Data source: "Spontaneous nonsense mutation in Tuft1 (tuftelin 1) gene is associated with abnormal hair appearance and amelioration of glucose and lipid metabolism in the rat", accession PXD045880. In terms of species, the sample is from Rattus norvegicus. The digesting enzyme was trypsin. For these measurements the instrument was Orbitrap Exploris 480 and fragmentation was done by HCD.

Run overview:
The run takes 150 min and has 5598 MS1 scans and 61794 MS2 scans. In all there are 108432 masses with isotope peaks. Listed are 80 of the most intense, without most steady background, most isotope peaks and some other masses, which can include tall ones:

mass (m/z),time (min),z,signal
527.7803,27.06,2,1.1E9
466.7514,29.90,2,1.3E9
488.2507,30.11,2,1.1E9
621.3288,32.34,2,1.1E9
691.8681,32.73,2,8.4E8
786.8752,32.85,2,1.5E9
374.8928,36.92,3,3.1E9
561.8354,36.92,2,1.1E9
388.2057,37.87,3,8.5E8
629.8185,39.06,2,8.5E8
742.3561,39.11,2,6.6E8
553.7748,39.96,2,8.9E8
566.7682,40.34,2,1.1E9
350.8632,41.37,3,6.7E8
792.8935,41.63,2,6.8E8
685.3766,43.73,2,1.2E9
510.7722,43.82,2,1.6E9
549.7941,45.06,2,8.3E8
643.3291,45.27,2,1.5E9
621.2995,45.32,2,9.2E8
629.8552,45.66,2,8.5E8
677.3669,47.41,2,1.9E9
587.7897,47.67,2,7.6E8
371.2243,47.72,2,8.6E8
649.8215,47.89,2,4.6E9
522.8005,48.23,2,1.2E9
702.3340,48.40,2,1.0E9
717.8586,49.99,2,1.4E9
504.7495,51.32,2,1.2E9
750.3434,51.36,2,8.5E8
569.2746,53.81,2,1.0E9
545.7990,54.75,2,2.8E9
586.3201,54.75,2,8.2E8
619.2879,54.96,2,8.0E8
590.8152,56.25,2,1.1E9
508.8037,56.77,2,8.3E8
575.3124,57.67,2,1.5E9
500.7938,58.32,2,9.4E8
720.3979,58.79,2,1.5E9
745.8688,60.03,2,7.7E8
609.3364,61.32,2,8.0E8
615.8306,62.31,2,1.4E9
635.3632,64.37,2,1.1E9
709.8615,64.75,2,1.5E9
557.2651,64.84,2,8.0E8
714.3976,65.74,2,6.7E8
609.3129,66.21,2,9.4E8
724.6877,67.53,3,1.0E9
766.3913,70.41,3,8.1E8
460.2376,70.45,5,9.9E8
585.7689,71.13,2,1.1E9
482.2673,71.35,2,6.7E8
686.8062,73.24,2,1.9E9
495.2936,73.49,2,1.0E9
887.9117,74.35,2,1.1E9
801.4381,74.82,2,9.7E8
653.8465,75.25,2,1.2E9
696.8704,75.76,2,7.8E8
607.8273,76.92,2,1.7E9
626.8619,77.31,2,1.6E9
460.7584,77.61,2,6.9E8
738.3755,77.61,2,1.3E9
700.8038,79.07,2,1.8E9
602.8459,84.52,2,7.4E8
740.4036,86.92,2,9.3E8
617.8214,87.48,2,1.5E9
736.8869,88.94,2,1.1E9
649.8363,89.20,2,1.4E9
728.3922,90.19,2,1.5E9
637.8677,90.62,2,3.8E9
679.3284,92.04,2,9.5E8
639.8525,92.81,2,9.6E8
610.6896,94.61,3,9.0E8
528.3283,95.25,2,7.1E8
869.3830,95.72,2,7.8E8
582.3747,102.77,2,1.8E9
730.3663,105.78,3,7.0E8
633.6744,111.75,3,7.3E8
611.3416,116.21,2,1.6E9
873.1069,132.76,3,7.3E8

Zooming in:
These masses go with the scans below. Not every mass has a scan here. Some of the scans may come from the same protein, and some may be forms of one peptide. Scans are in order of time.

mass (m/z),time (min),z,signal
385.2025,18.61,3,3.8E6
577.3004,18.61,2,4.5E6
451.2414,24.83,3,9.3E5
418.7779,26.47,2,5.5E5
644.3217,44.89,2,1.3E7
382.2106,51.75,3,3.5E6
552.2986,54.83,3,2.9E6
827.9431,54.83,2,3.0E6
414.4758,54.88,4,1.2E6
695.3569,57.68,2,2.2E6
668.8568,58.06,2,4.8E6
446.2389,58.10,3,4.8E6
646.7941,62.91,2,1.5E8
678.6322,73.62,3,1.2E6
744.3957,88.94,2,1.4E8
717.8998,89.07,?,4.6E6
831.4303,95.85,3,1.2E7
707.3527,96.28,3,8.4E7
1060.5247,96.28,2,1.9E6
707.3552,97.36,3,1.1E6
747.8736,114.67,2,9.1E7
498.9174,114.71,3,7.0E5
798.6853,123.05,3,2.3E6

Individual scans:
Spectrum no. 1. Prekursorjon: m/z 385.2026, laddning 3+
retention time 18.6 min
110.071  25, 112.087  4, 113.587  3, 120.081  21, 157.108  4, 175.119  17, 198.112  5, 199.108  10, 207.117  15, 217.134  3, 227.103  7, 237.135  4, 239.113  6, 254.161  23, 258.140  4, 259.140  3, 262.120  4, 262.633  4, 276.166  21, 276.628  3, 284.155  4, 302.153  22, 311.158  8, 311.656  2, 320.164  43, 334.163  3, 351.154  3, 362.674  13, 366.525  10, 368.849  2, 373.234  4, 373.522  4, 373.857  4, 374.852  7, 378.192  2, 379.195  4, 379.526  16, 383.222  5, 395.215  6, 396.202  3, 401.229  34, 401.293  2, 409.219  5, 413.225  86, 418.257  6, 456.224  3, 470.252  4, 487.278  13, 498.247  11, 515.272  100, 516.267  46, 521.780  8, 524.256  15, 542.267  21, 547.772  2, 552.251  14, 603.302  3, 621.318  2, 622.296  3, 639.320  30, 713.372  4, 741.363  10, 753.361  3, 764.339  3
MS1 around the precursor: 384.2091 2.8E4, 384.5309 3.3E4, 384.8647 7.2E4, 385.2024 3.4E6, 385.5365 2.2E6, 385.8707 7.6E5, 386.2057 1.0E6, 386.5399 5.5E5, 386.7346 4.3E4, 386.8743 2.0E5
Peaks accounted for: y1 +R (175.119) | y2 +T (276.166) | y3 +H (413.225) | y3++ (207.117) | y4 +E (542.267) | y5 +P (639.320) | y5++ (320.164) | y6 +N (753.361) | b2 +RP (254.161) | b3 +F (401.229) | b4 +N (515.272) | b4++ (258.140) | b6 +PE (741.363) | y1-H2O (157.108) | y2-NH3 (259.140) | y3-H2O (395.215) | y3-NH3 (396.202) | y3-H2O++ (198.112) | y4-H2O (524.256) | y4-H2O++ (262.633) | y5-NH3 (622.296) | y5-H2O++ (311.158) | b2-NH3 (237.135) | b3-H2O (383.222) | b4-NH3 (498.247) | b6-NH3++ (362.674) | a3 (373.234) | a4 (487.278) | a6 (713.372) | prec-H2O+++ (379.195) | prec-NH3+++ (379.526) | internal-PE-CO (199.108) | internal-PE (227.103) | internal-HT (239.113) | internal-FN (262.120) | internal-PFNP (456.224) | H immonium (110.071) | R-NH3 immonium (112.087) | F immonium (120.081)
What it could be:
1) RPFNPEHTR, probability 99%

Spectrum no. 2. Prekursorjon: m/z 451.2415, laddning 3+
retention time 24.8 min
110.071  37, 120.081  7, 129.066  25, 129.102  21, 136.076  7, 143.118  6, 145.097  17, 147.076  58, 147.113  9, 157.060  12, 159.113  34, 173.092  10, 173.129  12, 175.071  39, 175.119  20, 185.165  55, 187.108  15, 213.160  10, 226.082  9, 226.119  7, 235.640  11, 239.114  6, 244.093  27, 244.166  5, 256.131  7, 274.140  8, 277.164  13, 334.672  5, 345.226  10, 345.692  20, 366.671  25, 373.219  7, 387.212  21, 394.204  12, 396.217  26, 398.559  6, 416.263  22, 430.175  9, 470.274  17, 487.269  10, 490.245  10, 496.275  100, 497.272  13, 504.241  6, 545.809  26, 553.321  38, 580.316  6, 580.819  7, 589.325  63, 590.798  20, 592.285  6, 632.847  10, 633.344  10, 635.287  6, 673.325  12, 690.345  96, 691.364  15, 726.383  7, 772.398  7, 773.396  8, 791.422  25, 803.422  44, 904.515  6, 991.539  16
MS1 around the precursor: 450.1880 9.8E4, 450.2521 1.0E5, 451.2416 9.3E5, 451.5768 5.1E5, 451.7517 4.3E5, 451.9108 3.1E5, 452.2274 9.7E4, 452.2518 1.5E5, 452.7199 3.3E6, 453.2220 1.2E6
Peaks accounted for: y1 +R (175.119) | y3 +GL (345.226) | y4 +A (416.263) | y5 +H (553.321) | y5++ (277.164) | y6++ +H (345.692) | y7 +T (791.422) | y7++ (396.217) | y8 +L (904.515) | y9 +S (991.539) | y9++ (496.275) | y10++ +V (545.809) | y11++ +S (589.325) | y12++ +S (632.847) | b2 +SS (175.071) | b10++ (504.241) | y7-H2O++ (387.212) | y9-H2O++ (487.269) | y11-H2O++ (580.316) | y11-NH3++ (580.819) | b2-H2O (157.060) | b3-H2O (244.093) | a2 (147.076) | internal-AG (129.066) | internal-SV-CO (159.113) | internal-SV (187.108) | internal-TH (239.114) | internal-SSV-H2O (256.131) | internal-SSV (274.140) | H immonium (110.071) | y12++ 13C (633.344)
What it could be:
1) SSSVSLTHHAGLR, probability 99%

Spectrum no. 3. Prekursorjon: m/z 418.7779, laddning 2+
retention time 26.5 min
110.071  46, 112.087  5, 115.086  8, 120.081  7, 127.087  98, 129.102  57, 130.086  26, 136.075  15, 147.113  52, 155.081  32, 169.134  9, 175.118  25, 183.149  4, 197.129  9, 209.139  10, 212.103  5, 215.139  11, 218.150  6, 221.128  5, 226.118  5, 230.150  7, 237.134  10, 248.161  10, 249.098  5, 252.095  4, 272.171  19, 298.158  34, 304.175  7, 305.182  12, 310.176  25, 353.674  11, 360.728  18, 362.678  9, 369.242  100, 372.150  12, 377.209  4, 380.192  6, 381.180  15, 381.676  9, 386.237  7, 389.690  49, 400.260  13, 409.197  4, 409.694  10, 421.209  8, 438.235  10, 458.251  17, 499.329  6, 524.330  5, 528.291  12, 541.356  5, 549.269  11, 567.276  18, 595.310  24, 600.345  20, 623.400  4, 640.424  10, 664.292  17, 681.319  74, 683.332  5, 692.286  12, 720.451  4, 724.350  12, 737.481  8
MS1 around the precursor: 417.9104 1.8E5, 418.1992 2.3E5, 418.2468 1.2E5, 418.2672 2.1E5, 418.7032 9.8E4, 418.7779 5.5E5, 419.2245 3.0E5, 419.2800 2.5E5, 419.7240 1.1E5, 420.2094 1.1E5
Peaks accounted for: y1 +R (175.118) | y2 +P (272.171) | y4 +IR (541.356) | y5 +V (640.424) | y6 +P (737.481) | y6++ (369.242) | b2 +VP (197.129) | y4-NH3 (524.330) | y5-NH3 (623.400) | y6-NH3 (720.451) | y6-NH3++ (360.728) | a2 (169.134) | R-NH3 immonium (112.087)
What it could be:
1) VPVIRPR, probability 95%

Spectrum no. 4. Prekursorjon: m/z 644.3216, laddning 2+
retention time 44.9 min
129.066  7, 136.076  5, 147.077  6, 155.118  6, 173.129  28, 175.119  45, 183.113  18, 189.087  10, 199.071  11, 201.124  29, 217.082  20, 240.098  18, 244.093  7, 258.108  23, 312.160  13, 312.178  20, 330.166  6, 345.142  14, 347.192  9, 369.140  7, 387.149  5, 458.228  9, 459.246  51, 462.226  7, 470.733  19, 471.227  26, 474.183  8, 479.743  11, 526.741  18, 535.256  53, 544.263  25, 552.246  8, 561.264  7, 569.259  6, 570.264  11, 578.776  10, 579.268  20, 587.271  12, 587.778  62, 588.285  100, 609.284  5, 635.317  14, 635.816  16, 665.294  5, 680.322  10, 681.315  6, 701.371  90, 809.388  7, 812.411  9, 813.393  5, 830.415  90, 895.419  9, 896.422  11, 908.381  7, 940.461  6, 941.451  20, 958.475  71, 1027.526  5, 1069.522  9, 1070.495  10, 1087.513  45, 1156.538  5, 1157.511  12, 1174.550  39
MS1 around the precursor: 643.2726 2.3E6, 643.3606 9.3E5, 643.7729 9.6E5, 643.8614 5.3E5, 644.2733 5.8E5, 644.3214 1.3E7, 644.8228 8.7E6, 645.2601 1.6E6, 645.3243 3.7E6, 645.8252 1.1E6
Peaks accounted for: y1 +R (175.119) | y2 +H (312.178) | y3 +F (459.246) | y4 +E (588.285) | y5 +L (701.371) | y6 +E (830.415) | y7 +Q (958.475) | y7++ (479.743) | y8 +E (1087.513) | y8++ (544.263) | y9 +S (1174.550) | y9++ (587.778) | b2 +LS (201.124) | b3 +E (330.166) | b4 +Q (458.228) | b5 +E (587.271) | y6-H2O (812.411) | y6-NH3 (813.393) | y7-H2O (940.461) | y7-NH3 (941.451) | y7-H2O++ (470.733) | y7-NH3++ (471.227) | y8-NH3 (1070.495) | y8-H2O++ (535.256) | y9-H2O (1156.538) | y9-H2O++ (578.776) | y9-NH3++ (579.268) | b2-H2O (183.113) | b3-H2O (312.160) | b5-H2O (569.259) | a2 (173.129) | prec-H2O++ (635.317) | internal-SE-CO (189.087) | internal-SE-H2O (199.071) | internal-SE (217.082) | internal-EQ-H2O (240.098) | internal-EQ (258.108) | internal-SEQ (345.142) | internal-EQE-H2O (369.140) | internal-EQE (387.149) | internal-SEQE (474.183) | prec-H2O++ 13C (635.816)
What it could be:
1) LSEQELEFHR, probability 99%
Probably co-isolated: GEGM[Oxidation]SQAATIC[Methylthio]R (2+, m/z 643.27): b3 (244.093) | y5 (609.284) | y6 (680.322) | y8 (895.419)

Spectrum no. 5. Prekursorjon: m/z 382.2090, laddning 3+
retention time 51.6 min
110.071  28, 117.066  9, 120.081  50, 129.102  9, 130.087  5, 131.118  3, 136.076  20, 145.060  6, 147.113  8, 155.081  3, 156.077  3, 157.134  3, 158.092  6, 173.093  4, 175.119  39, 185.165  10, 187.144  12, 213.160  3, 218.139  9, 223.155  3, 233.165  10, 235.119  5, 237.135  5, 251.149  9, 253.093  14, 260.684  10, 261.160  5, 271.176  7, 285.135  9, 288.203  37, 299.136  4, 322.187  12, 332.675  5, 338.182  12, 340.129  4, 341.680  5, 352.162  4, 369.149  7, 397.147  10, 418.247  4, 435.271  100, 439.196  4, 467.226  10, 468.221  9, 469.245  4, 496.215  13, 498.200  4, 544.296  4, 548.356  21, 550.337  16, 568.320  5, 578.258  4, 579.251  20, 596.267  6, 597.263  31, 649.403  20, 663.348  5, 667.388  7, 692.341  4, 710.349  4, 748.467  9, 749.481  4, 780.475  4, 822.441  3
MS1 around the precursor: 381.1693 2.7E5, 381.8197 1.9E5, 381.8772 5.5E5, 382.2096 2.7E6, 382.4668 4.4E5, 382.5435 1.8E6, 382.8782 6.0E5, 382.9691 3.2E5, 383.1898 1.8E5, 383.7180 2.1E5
Peaks accounted for: y1 +R (175.119) | y2 +L (288.203) | y3 +F (435.271) | y3++ (218.139) | y4 +I (548.356) | y5 +T (649.403) | y6 +V (748.467) | y9++ +SDH (544.296) | b2 +GS (145.060) | b4 +DH (397.147) | b5 +V (496.215) | b6 +T (597.263) | b6++ (299.136) | b7 +I (710.349) | y1-NH3 (158.092) | y2-NH3 (271.176) | y3-NH3 (418.247) | b6-H2O (579.251) | b7-H2O (692.341) | a2 (117.066) | a4 (369.149) | a5 (468.221) | internal-IF-CO (233.165) | internal-HV (237.135) | internal-DH (253.093) | internal-IF (261.160) | internal-DHV (352.162) | internal-SDHV (439.196) | H immonium (110.071) | F immonium (120.081)
What it could be:
1) GSDHVTIFLR, probability 99%
Probably co-isolated: ALHLLEEYR (3+, m/z 381.88): b3 (322.187) | y2 (338.182) | y3 (467.226) | y4 (596.267) | y6 (822.441)

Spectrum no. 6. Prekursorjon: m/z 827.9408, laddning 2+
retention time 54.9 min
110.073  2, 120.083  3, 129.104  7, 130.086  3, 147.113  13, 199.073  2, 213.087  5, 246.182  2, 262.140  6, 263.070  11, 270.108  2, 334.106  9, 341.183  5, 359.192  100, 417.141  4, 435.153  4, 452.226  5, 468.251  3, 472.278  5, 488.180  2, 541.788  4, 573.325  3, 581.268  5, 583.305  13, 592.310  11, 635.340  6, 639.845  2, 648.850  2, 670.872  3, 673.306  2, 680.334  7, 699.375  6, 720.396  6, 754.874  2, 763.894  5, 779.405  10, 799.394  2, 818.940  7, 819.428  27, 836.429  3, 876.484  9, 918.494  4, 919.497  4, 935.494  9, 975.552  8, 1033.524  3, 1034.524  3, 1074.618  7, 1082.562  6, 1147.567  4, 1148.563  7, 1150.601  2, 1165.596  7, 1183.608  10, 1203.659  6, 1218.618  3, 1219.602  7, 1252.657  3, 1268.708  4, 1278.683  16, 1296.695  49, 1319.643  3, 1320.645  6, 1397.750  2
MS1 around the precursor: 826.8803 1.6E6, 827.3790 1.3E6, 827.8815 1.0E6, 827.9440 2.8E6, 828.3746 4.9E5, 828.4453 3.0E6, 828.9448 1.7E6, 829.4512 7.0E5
Peaks accounted for: y1 +K (147.113) | y2 +D (262.140) | y3 +P (359.192) | y4 +I (472.278) | y5 +T (573.325) | y6 +F (720.396) | y8 +GV (876.484) | y9 +V (975.552) | y10 +V (1074.618) | y11 +E (1203.659) | y12++ +H (670.872) | y13 +G (1397.750) | y13++ (699.375) | y14++ +E (763.894) | b4 (452.226) | b5 +E (581.268) | b6 +V (680.334) | b7 +V (779.405) | b8 +G (836.429) | b9 +V (935.494) | b9++ (468.251) | b10 +F (1082.562) | b10++ (541.788) | b11 +T (1183.608) | b11++ (592.310) | b12 +I (1296.695) | b12++ (648.850) | y1-NH3 (130.086) | y3-H2O (341.183) | b11-H2O (1165.596) | b11-H2O++ (583.305) | b12-H2O (1278.683) | b12-H2O++ (639.845) | a12 (1268.708) | prec-H2O++ (818.940) | prec-NH3++ (819.428) | internal-PD (213.087) | H immonium (110.073) | F immonium (120.083)
What it could be:
1) KEGHEVVGVFTIPDK, probability 99%
Probably co-isolated: M[Oxidation]DATANDVPSPYEVK (2+, m/z 826.88): y2 (246.182) | b2 (263.070) | b3 (334.106) | b4 (435.153) | y5 (635.340) | y8 (918.494) | y9 (1033.524) | y10 (1147.567) | y12 (1319.643)

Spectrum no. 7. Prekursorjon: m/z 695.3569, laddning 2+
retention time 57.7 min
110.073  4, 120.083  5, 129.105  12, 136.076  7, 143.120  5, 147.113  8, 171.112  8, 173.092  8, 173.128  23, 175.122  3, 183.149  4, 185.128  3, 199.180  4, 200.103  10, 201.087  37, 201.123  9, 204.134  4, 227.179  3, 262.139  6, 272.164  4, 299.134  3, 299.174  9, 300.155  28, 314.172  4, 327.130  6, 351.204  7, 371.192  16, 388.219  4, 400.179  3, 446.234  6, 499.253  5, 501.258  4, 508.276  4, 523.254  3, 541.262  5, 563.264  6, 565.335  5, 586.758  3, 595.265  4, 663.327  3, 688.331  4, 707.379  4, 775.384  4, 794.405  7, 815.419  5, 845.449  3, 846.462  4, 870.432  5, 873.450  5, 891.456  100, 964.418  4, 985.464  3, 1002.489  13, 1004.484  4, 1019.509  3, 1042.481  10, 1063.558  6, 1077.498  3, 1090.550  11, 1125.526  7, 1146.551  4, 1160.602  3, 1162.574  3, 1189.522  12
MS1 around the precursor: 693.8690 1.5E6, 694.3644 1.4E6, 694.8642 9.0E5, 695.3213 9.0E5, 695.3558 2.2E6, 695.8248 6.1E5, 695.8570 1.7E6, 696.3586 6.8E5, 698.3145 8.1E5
Peaks accounted for: y1 +K (147.113) | y2 +G (204.134) | y3 +F (351.204) | y5 +TI (565.335) | y8 +GGD (794.405) | y9 +P (891.456) | y9++ (446.234) | y10 +Q (1019.509) | y11 +A (1090.550) | b2 +AE (201.087) | b3 +V (300.155) | b4 +A (371.192) | b5 +Q (499.253) | y9-H2O (873.450) | y10-NH3 (1002.489) | y10-H2O++ (501.258) | a2 (173.092) | a3 (272.164) | internal-VA (171.112) | internal-AQ (200.103) | internal-PGGD (327.130) | internal-PGGDTI (541.262) | F immonium (120.083)
What it could be:
1) AEVAQPGGDTIFGK, probability 99%

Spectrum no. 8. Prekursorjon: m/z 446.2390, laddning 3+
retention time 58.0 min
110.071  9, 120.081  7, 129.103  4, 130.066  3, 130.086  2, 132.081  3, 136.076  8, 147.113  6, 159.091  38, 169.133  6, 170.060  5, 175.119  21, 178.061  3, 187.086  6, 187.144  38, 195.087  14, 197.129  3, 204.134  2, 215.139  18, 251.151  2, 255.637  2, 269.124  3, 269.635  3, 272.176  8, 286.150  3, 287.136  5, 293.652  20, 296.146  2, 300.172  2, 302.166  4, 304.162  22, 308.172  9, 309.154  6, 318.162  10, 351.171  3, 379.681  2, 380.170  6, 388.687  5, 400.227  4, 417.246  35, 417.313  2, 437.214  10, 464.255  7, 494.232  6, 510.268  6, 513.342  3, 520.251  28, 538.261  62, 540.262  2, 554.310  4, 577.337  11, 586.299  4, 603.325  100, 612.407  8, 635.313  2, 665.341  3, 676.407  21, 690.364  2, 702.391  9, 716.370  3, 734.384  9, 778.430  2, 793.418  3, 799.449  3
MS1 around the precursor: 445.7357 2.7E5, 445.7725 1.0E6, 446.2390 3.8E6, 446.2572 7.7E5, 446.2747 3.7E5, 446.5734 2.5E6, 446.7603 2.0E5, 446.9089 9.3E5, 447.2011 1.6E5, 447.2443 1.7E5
Peaks accounted for: y1 +R (175.119) | y2 +E (304.162) | y3 +I (417.246) | y4 +W (603.325) | y4++ (302.166) | y5 +V (702.391) | y6 +P (799.449) | y6++ (400.227) | b2 +GH (195.087) | b3 +L (308.172) | b4 +E (437.214) | b5 +T (538.261) | b5++ (269.635) | b6 +P (635.313) | b6++ (318.162) | b7 +V (734.384) | y2-H2O (286.150) | y2-NH3 (287.136) | y4-NH3 (586.299) | y4-NH3++ (293.652) | b5-H2O (520.251) | b6-H2O++ (309.154) | b7-H2O (716.370) | a5 (510.268) | internal-PV-CO (169.133) | internal-PV (197.129) | internal-HL (251.151) | internal-WI-CO (272.176) | internal-WI (300.172) | H immonium (110.071) | W immonium (159.091)
What it could be:
1) GHLETPVWIER, probability 99%

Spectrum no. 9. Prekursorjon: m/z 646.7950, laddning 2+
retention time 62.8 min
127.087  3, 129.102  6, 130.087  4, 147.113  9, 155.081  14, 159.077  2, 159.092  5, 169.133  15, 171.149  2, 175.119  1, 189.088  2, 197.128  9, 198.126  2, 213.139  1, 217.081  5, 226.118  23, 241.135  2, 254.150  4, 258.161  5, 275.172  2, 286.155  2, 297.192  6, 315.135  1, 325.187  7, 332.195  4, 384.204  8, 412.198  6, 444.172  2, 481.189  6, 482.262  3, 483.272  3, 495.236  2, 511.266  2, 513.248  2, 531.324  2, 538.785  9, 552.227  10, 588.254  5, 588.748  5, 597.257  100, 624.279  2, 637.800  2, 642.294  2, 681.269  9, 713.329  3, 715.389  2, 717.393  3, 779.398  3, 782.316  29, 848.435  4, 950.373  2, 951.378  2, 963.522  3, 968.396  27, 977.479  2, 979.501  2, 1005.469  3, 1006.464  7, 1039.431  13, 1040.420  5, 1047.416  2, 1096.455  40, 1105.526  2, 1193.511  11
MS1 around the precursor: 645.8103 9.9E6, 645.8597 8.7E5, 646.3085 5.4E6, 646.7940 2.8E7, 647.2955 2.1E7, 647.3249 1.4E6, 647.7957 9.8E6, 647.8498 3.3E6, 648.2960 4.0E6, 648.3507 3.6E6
Peaks accounted for: y1 +K (147.113) | y2 +Q (275.172) | y3 +G (332.195) | y4 +C[Methylthio] (481.189) | y5 +A (552.227) | y6 +E (681.269) | y7 +T (782.316) | y8 +W (968.396) | y9 +A (1039.431) | y10 +G (1096.455) | y11 +P (1193.511) | y11++ (597.257) | b2 +VP (197.128) | b3 +G (254.150) | b4 +A (325.187) | b5 +W (511.266) | y1-H2O (129.102) | y1-NH3 (130.087) | y8-NH3 (951.378) | y11-H2O++ (588.254) | y11-NH3++ (588.748) | a2 (169.133) | a4 (297.192) | a5 (483.272) | internal-PG-CO (127.087) | internal-PG (155.081) | internal-PGA (226.118) | internal-PGAW (412.198) | internal-PGAWT (513.248) | W immonium (159.092)
What it could be:
1) VPGAWTEAC[Methylthio]GQK, probability 99%

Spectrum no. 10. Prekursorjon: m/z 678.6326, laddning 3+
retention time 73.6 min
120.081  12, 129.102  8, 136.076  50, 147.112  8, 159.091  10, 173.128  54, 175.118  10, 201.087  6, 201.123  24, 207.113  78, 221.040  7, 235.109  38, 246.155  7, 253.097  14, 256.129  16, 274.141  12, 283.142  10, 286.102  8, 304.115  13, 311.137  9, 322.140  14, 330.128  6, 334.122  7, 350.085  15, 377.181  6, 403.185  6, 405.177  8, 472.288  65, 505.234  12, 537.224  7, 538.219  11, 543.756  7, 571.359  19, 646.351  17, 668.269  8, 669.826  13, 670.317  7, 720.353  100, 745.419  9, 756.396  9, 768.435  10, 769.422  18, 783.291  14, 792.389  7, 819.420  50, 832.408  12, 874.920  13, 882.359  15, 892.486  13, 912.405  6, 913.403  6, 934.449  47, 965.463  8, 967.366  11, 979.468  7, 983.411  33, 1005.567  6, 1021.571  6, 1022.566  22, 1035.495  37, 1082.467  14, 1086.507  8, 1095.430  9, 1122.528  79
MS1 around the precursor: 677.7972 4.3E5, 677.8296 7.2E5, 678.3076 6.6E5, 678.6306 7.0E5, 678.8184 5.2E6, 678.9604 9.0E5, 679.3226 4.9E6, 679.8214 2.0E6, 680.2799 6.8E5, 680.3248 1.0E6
Peaks accounted for: y1 +K (147.112) | y8 (967.366) | y9 +Q (1095.430) | b2 +TV (201.123) | y1-H2O (129.102) | a2 (173.128) | F immonium (120.081) | Y immonium (136.076)
What it could be:
1) TVYFAEEVQC[Methylthio]EGNSFHK, probability 90%

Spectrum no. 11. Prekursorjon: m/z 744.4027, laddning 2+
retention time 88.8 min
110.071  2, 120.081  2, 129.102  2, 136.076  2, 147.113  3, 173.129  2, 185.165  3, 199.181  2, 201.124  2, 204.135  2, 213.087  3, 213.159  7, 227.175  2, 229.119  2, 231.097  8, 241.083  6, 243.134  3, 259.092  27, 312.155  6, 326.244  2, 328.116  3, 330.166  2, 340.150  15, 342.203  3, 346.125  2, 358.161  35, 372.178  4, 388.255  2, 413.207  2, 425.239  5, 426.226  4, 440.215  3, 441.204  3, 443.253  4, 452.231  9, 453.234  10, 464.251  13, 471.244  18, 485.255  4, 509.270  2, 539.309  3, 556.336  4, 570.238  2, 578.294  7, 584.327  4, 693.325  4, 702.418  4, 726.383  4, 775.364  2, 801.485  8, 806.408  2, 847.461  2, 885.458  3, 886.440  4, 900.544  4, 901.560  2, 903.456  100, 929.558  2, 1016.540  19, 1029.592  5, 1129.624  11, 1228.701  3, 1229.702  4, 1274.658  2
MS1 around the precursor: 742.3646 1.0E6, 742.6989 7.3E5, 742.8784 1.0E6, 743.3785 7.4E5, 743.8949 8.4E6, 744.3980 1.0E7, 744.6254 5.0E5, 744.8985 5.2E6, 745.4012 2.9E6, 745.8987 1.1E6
Peaks accounted for: y1 +K (147.113) | y3 +LQ (388.255) | y6 +NSI (702.418) | y7 +V (801.485) | y8 +V (900.544) | y9 +E (1029.592) | y11 +SL (1229.702) | b2 +EE (259.092) | b3 +S (346.125) | y1-H2O (129.102) | b2-H2O (241.083) | b3-H2O (328.116) | b4-H2O (441.204) | b5-H2O (570.238) | a2 (231.097)
What it could be:
1) EESLEVVNSILQK, probability 99%
Probably co-isolated: EEVLLPLDNPYGK (2+, m/z 743.89): y2 (204.135) | b3 (358.161) | y4 (464.251) | b4 (471.244) | y5 (578.294) | b5 (584.327) | y6 (693.325) | y7 (806.408) | y8 (903.456) | y9 (1016.540) | y10 (1129.624) | y11 (1228.701)

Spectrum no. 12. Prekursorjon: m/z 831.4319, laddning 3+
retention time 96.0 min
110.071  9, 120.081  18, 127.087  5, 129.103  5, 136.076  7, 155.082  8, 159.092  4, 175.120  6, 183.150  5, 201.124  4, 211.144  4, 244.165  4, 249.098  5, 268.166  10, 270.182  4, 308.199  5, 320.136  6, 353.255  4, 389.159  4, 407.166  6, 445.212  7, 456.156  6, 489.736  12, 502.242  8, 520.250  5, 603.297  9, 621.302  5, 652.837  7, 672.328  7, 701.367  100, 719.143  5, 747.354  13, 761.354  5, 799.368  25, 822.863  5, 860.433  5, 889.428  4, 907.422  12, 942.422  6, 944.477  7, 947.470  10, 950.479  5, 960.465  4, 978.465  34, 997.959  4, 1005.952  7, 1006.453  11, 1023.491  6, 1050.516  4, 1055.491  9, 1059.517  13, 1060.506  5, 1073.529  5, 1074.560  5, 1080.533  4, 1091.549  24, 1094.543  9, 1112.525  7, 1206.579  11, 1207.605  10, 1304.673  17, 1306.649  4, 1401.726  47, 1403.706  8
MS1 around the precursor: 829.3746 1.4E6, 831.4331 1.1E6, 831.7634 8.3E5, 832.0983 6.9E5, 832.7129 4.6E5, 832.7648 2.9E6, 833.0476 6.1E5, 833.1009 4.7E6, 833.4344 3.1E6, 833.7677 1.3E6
Peaks accounted for: y1 +R (175.120) | y6 (747.354) | y7 +L (860.433) | y8 +S (947.470) | y9 +F (1094.543) | y11 +PL (1304.673) | y11++ (652.837) | y12 +P (1401.726) | y12++ (701.367) | b2 +[Gln->pyro-Glu]-QH (249.098) | b3 +A (320.136) | b4 +S (407.166) | b5 +L (520.250) | b6 +T (621.302) | b9 +GTQ (907.422) | b10 +A (978.465) | b10++ (489.736) | b11 +L (1091.549) | y5-H2O (672.328) | b4-H2O (389.159) | b5-H2O (502.242) | b8-H2O (761.354) | b9-H2O++ (445.212) | b11-H2O (1073.529) | internal-LP-CO (183.150) | internal-SL (201.124) | internal-LP (211.144) | internal-LPP (308.199) | H immonium (110.071) | F immonium (120.081) | Y immonium (136.076)
What it could be:
1) [Gln->pyro-Glu]-QHASLTGTQALPPLFSLGYHQSR, probability 99%

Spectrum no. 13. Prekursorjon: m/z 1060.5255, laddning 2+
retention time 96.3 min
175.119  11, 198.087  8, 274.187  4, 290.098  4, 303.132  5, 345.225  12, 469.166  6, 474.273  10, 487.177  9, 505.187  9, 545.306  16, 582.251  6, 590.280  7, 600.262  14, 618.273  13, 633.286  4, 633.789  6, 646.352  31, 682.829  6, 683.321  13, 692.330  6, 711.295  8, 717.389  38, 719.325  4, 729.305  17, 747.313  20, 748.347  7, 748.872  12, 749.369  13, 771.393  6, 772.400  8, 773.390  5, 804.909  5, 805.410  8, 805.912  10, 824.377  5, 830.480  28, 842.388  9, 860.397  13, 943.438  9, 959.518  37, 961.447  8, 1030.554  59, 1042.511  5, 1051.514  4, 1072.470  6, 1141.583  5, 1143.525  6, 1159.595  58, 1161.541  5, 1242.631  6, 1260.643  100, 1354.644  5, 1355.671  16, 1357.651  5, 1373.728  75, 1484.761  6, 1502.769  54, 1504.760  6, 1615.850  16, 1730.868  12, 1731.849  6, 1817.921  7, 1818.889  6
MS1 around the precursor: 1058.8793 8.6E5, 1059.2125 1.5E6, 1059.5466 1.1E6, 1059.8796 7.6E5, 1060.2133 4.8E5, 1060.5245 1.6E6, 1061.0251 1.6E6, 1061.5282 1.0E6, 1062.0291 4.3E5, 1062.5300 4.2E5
Peaks accounted for: y1 +R (175.119) | y2 +V (274.187) | y3 +A (345.225) | y4 +E (474.273) | y5 +A (545.306) | y6 +T (646.352) | y7 +A (717.389) | y8 +L (830.480) | y9 +E (959.518) | y10 +A (1030.554) | y11 +E (1159.595) | y12 +T (1260.643) | y13 +L (1373.728) | y14 +E (1502.769) | y15 +L (1615.850) | y16 +D (1730.868) | y17 +S (1817.921) | b4 (303.132) | b6 +SD (505.187) | b7 +L (618.273) | b8 +E (747.313) | b9 +L (860.397) | b10 +T (961.447) | b12 +EA (1161.541) | y11-H2O (1141.583) | y12-H2O (1242.631) | y14-H2O (1484.761) | b3-H2O (198.087) | b6-H2O (487.177) | b7-H2O (600.262) | b8-H2O (729.305) | b9-H2O (842.388) | b10-H2O (943.438) | b11-H2O (1072.470) | b12-H2O (1143.525) | a7 (590.280) | a8 (719.325) | prec-H2O++ (1051.514) | internal-SSD (290.098)
What it could be:
1) GSASSDLELTEAELATAEAVR, probability 99%

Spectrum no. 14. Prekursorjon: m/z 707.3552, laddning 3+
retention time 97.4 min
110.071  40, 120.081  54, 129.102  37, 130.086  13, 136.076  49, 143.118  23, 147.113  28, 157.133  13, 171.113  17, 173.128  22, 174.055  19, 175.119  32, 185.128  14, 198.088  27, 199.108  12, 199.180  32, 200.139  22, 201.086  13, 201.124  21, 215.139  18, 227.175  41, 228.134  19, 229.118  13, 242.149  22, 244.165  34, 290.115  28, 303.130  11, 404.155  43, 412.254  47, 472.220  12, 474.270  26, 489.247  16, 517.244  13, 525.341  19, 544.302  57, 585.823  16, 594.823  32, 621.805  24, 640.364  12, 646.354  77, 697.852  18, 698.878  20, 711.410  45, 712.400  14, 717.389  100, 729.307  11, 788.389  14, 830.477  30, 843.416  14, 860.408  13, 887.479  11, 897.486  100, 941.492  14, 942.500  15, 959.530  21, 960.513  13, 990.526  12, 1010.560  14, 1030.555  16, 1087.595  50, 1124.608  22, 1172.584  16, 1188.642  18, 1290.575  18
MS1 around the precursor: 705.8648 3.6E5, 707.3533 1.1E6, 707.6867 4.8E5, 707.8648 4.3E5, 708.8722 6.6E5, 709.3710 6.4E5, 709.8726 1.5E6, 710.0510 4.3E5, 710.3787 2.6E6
The same neutral mass as scan 13, in a different charge state. Recurring here: scan 13's b9, y1, y4, y6, y7, y8, y9 and y10.
Peaks accounted for: y1 +R (175.119) | y4 +EAV (474.270) | y6 +TA (646.354) | y7 +A (717.389) | y8 +L (830.477) | y9 +E (959.530) | y10 +A (1030.555) | b4 (303.130) | b9 (860.408) | b13 (1290.575) | y9-NH3 (942.500) | b3-H2O (198.088) | b8-H2O (729.307)
What it could be:
1) GSASSDLELTEAELATAEAVR, probability 90%

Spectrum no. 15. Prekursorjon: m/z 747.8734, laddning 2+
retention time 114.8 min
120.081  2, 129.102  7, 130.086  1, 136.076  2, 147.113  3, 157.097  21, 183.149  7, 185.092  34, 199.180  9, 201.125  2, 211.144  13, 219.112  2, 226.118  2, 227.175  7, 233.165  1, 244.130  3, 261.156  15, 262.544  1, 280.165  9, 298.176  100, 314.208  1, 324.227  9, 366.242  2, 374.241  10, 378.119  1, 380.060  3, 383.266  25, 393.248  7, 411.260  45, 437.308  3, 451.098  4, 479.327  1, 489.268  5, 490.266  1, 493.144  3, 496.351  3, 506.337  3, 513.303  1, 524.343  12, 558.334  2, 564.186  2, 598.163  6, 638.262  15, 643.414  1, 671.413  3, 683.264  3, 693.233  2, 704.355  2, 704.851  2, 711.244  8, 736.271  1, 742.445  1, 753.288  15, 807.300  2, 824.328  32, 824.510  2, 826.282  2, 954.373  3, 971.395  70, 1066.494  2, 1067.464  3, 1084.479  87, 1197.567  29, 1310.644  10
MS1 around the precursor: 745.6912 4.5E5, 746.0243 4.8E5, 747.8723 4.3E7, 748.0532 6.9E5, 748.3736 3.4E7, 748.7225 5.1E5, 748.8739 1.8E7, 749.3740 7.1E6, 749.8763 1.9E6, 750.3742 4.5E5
Peaks accounted for: y1 +K (147.113) | y2 +N (261.156) | y3 +L (374.241) | y4 +D (489.268) | y5 +C[Methylthio] (638.262) | y6 +D (753.288) | y7 +A (824.328) | y8 +F (971.395) | y9 +I (1084.479) | y10 +I (1197.567) | y11 +L (1310.644) | y12++ +P (704.355) | b2 +SP (185.092) | b3 +L (298.176) | b4 +I (411.260) | b5 +I (524.343) | b6 +F (671.413) | b7 +A (742.445) | y1-H2O (129.102) | y1-NH3 (130.086) | y2-NH3 (244.130) | y6-NH3 (736.271) | y7-NH3 (807.300) | y8-NH3 (954.373) | b3-H2O (280.165) | b4-H2O (393.248) | b5-H2O (506.337) | a2 (157.097) | a4 (383.266) | a5 (496.351) | a6 (643.414) | internal-PL-CO (183.149) | internal-LI-CO (199.180) | internal-PL (211.144) | internal-FA (219.112) | internal-LI (227.175) | internal-PLI (324.227) | internal-DC[Methylthio]D (380.060) | internal-PLII (437.308) | internal-ADC[Methylthio]D (451.098) | internal-DC[Methylthio]DL (493.144) | F immonium (120.081) | y12++ 13C (704.851)
What it could be:
1) SPLIIFADC[Methylthio]DLNK, probability 99%

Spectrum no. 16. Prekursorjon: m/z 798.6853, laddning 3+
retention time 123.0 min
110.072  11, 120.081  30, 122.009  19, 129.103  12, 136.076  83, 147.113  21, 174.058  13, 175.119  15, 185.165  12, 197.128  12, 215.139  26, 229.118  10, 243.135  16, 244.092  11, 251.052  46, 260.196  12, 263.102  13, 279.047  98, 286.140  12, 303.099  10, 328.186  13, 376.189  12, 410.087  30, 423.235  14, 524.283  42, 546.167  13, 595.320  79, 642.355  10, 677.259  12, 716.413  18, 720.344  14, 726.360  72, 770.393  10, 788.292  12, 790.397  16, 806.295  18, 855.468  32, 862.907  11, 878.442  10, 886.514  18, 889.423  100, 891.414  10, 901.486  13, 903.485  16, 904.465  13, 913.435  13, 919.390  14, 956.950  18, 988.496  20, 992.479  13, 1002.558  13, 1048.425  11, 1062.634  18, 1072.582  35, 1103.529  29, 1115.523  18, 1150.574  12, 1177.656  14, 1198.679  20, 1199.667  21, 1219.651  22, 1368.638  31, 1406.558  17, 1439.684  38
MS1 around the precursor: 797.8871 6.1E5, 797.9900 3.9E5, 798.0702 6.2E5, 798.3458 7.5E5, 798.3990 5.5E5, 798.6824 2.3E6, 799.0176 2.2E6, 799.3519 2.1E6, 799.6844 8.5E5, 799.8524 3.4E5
Peaks accounted for: y1 +R (175.119) | y3 +TF (423.235) | y4 +T (524.283) | y5 +A (595.320) | y6 +M (726.360) | y7 +Y (889.423) | y8 +V (988.496) | y9 +D (1103.529) | b2 +EL (243.135) | b6 (677.259) | b7 +E (806.295) | b8 +L (919.390) | b9 +E (1048.425) | b12 +NED (1406.558) | b5-H2O (546.167) | b7-H2O (788.292) | a2 (215.139) | internal-EN (244.092) | internal-DGL (286.140) | F immonium (120.081) | Y immonium (136.076)
What it could be:
1) ELC[Methylthio]DGLELENEDVYMATTFR, probability 99%

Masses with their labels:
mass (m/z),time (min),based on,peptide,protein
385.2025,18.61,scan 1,RPFNPEHTR,Serpina1
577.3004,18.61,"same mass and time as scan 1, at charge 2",RPFNPEHTR,Serpina1
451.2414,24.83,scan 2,SSSVSLTHHAGLR,Pde3b
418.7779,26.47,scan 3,VPVIRPR,Pde3b
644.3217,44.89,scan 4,LSEQELEFHR,Immt
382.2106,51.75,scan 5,GSDHVTIFLR,Vsig4
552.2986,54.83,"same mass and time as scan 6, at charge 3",KEGHEVVGVFTIPDK,Aldh1l1
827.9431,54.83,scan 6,KEGHEVVGVFTIPDK,Aldh1l1
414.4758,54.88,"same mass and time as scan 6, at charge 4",KEGHEVVGVFTIPDK,Aldh1l1
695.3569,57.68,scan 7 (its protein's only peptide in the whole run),AEVAQPGGDTIFGK,Hint1l2 (rests on one peptide)
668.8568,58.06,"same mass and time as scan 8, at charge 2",GHLETPVWIER,Ganab
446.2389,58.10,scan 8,GHLETPVWIER,Ganab
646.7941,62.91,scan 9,VPGAWTEAC[Methylthio]GQK,Aldh1l1
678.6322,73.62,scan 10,TVYFAEEVQC[Methylthio]EGNSFHK,Csrp1
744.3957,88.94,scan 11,EESLEVVNSILQK,Nt5c3a
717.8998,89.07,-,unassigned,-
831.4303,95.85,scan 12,[Gln->pyro-Glu]-QHASLTGTQALPPLFSLGYHQSR,Ganab
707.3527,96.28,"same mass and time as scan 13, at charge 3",GSASSDLELTEAELATAEAVR,Aldh1l1
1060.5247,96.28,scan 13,GSASSDLELTEAELATAEAVR,Aldh1l1
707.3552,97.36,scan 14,GSASSDLELTEAELATAEAVR,Aldh1l1
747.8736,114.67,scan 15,SPLIIFADC[Methylthio]DLNK,Aldh1l1
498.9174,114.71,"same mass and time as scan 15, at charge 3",SPLIIFADC[Methylthio]DLNK,Aldh1l1
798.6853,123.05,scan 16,ELC[Methylthio]DGLELENEDVYMATTFR,Aldh1l1

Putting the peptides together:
- Scans 2 and 3: 2 peptides of cGMP-inhibited 3',5'-cyclic phosphodiesterase 3B (Pde3b, Q63085). These scans cover residues 270-276 and 478-490 of its 1108 residues.
- Scans 6, 9, 13, 14, 15 and 16: 5 peptides of Cytosolic 10-formyltetrahydrofolate dehydrogenase (Aldh1l1, P28037). These scans cover residues 21-35, 230-241, 308-328, 366-385 and 678-690 of its 902 residues.
- Scans 8 and 12: 2 peptides of Glucosidase II alpha subunit (Ganab, D3ZAN3). These scans cover residues 400-422 and 903-913 of its 966 residues.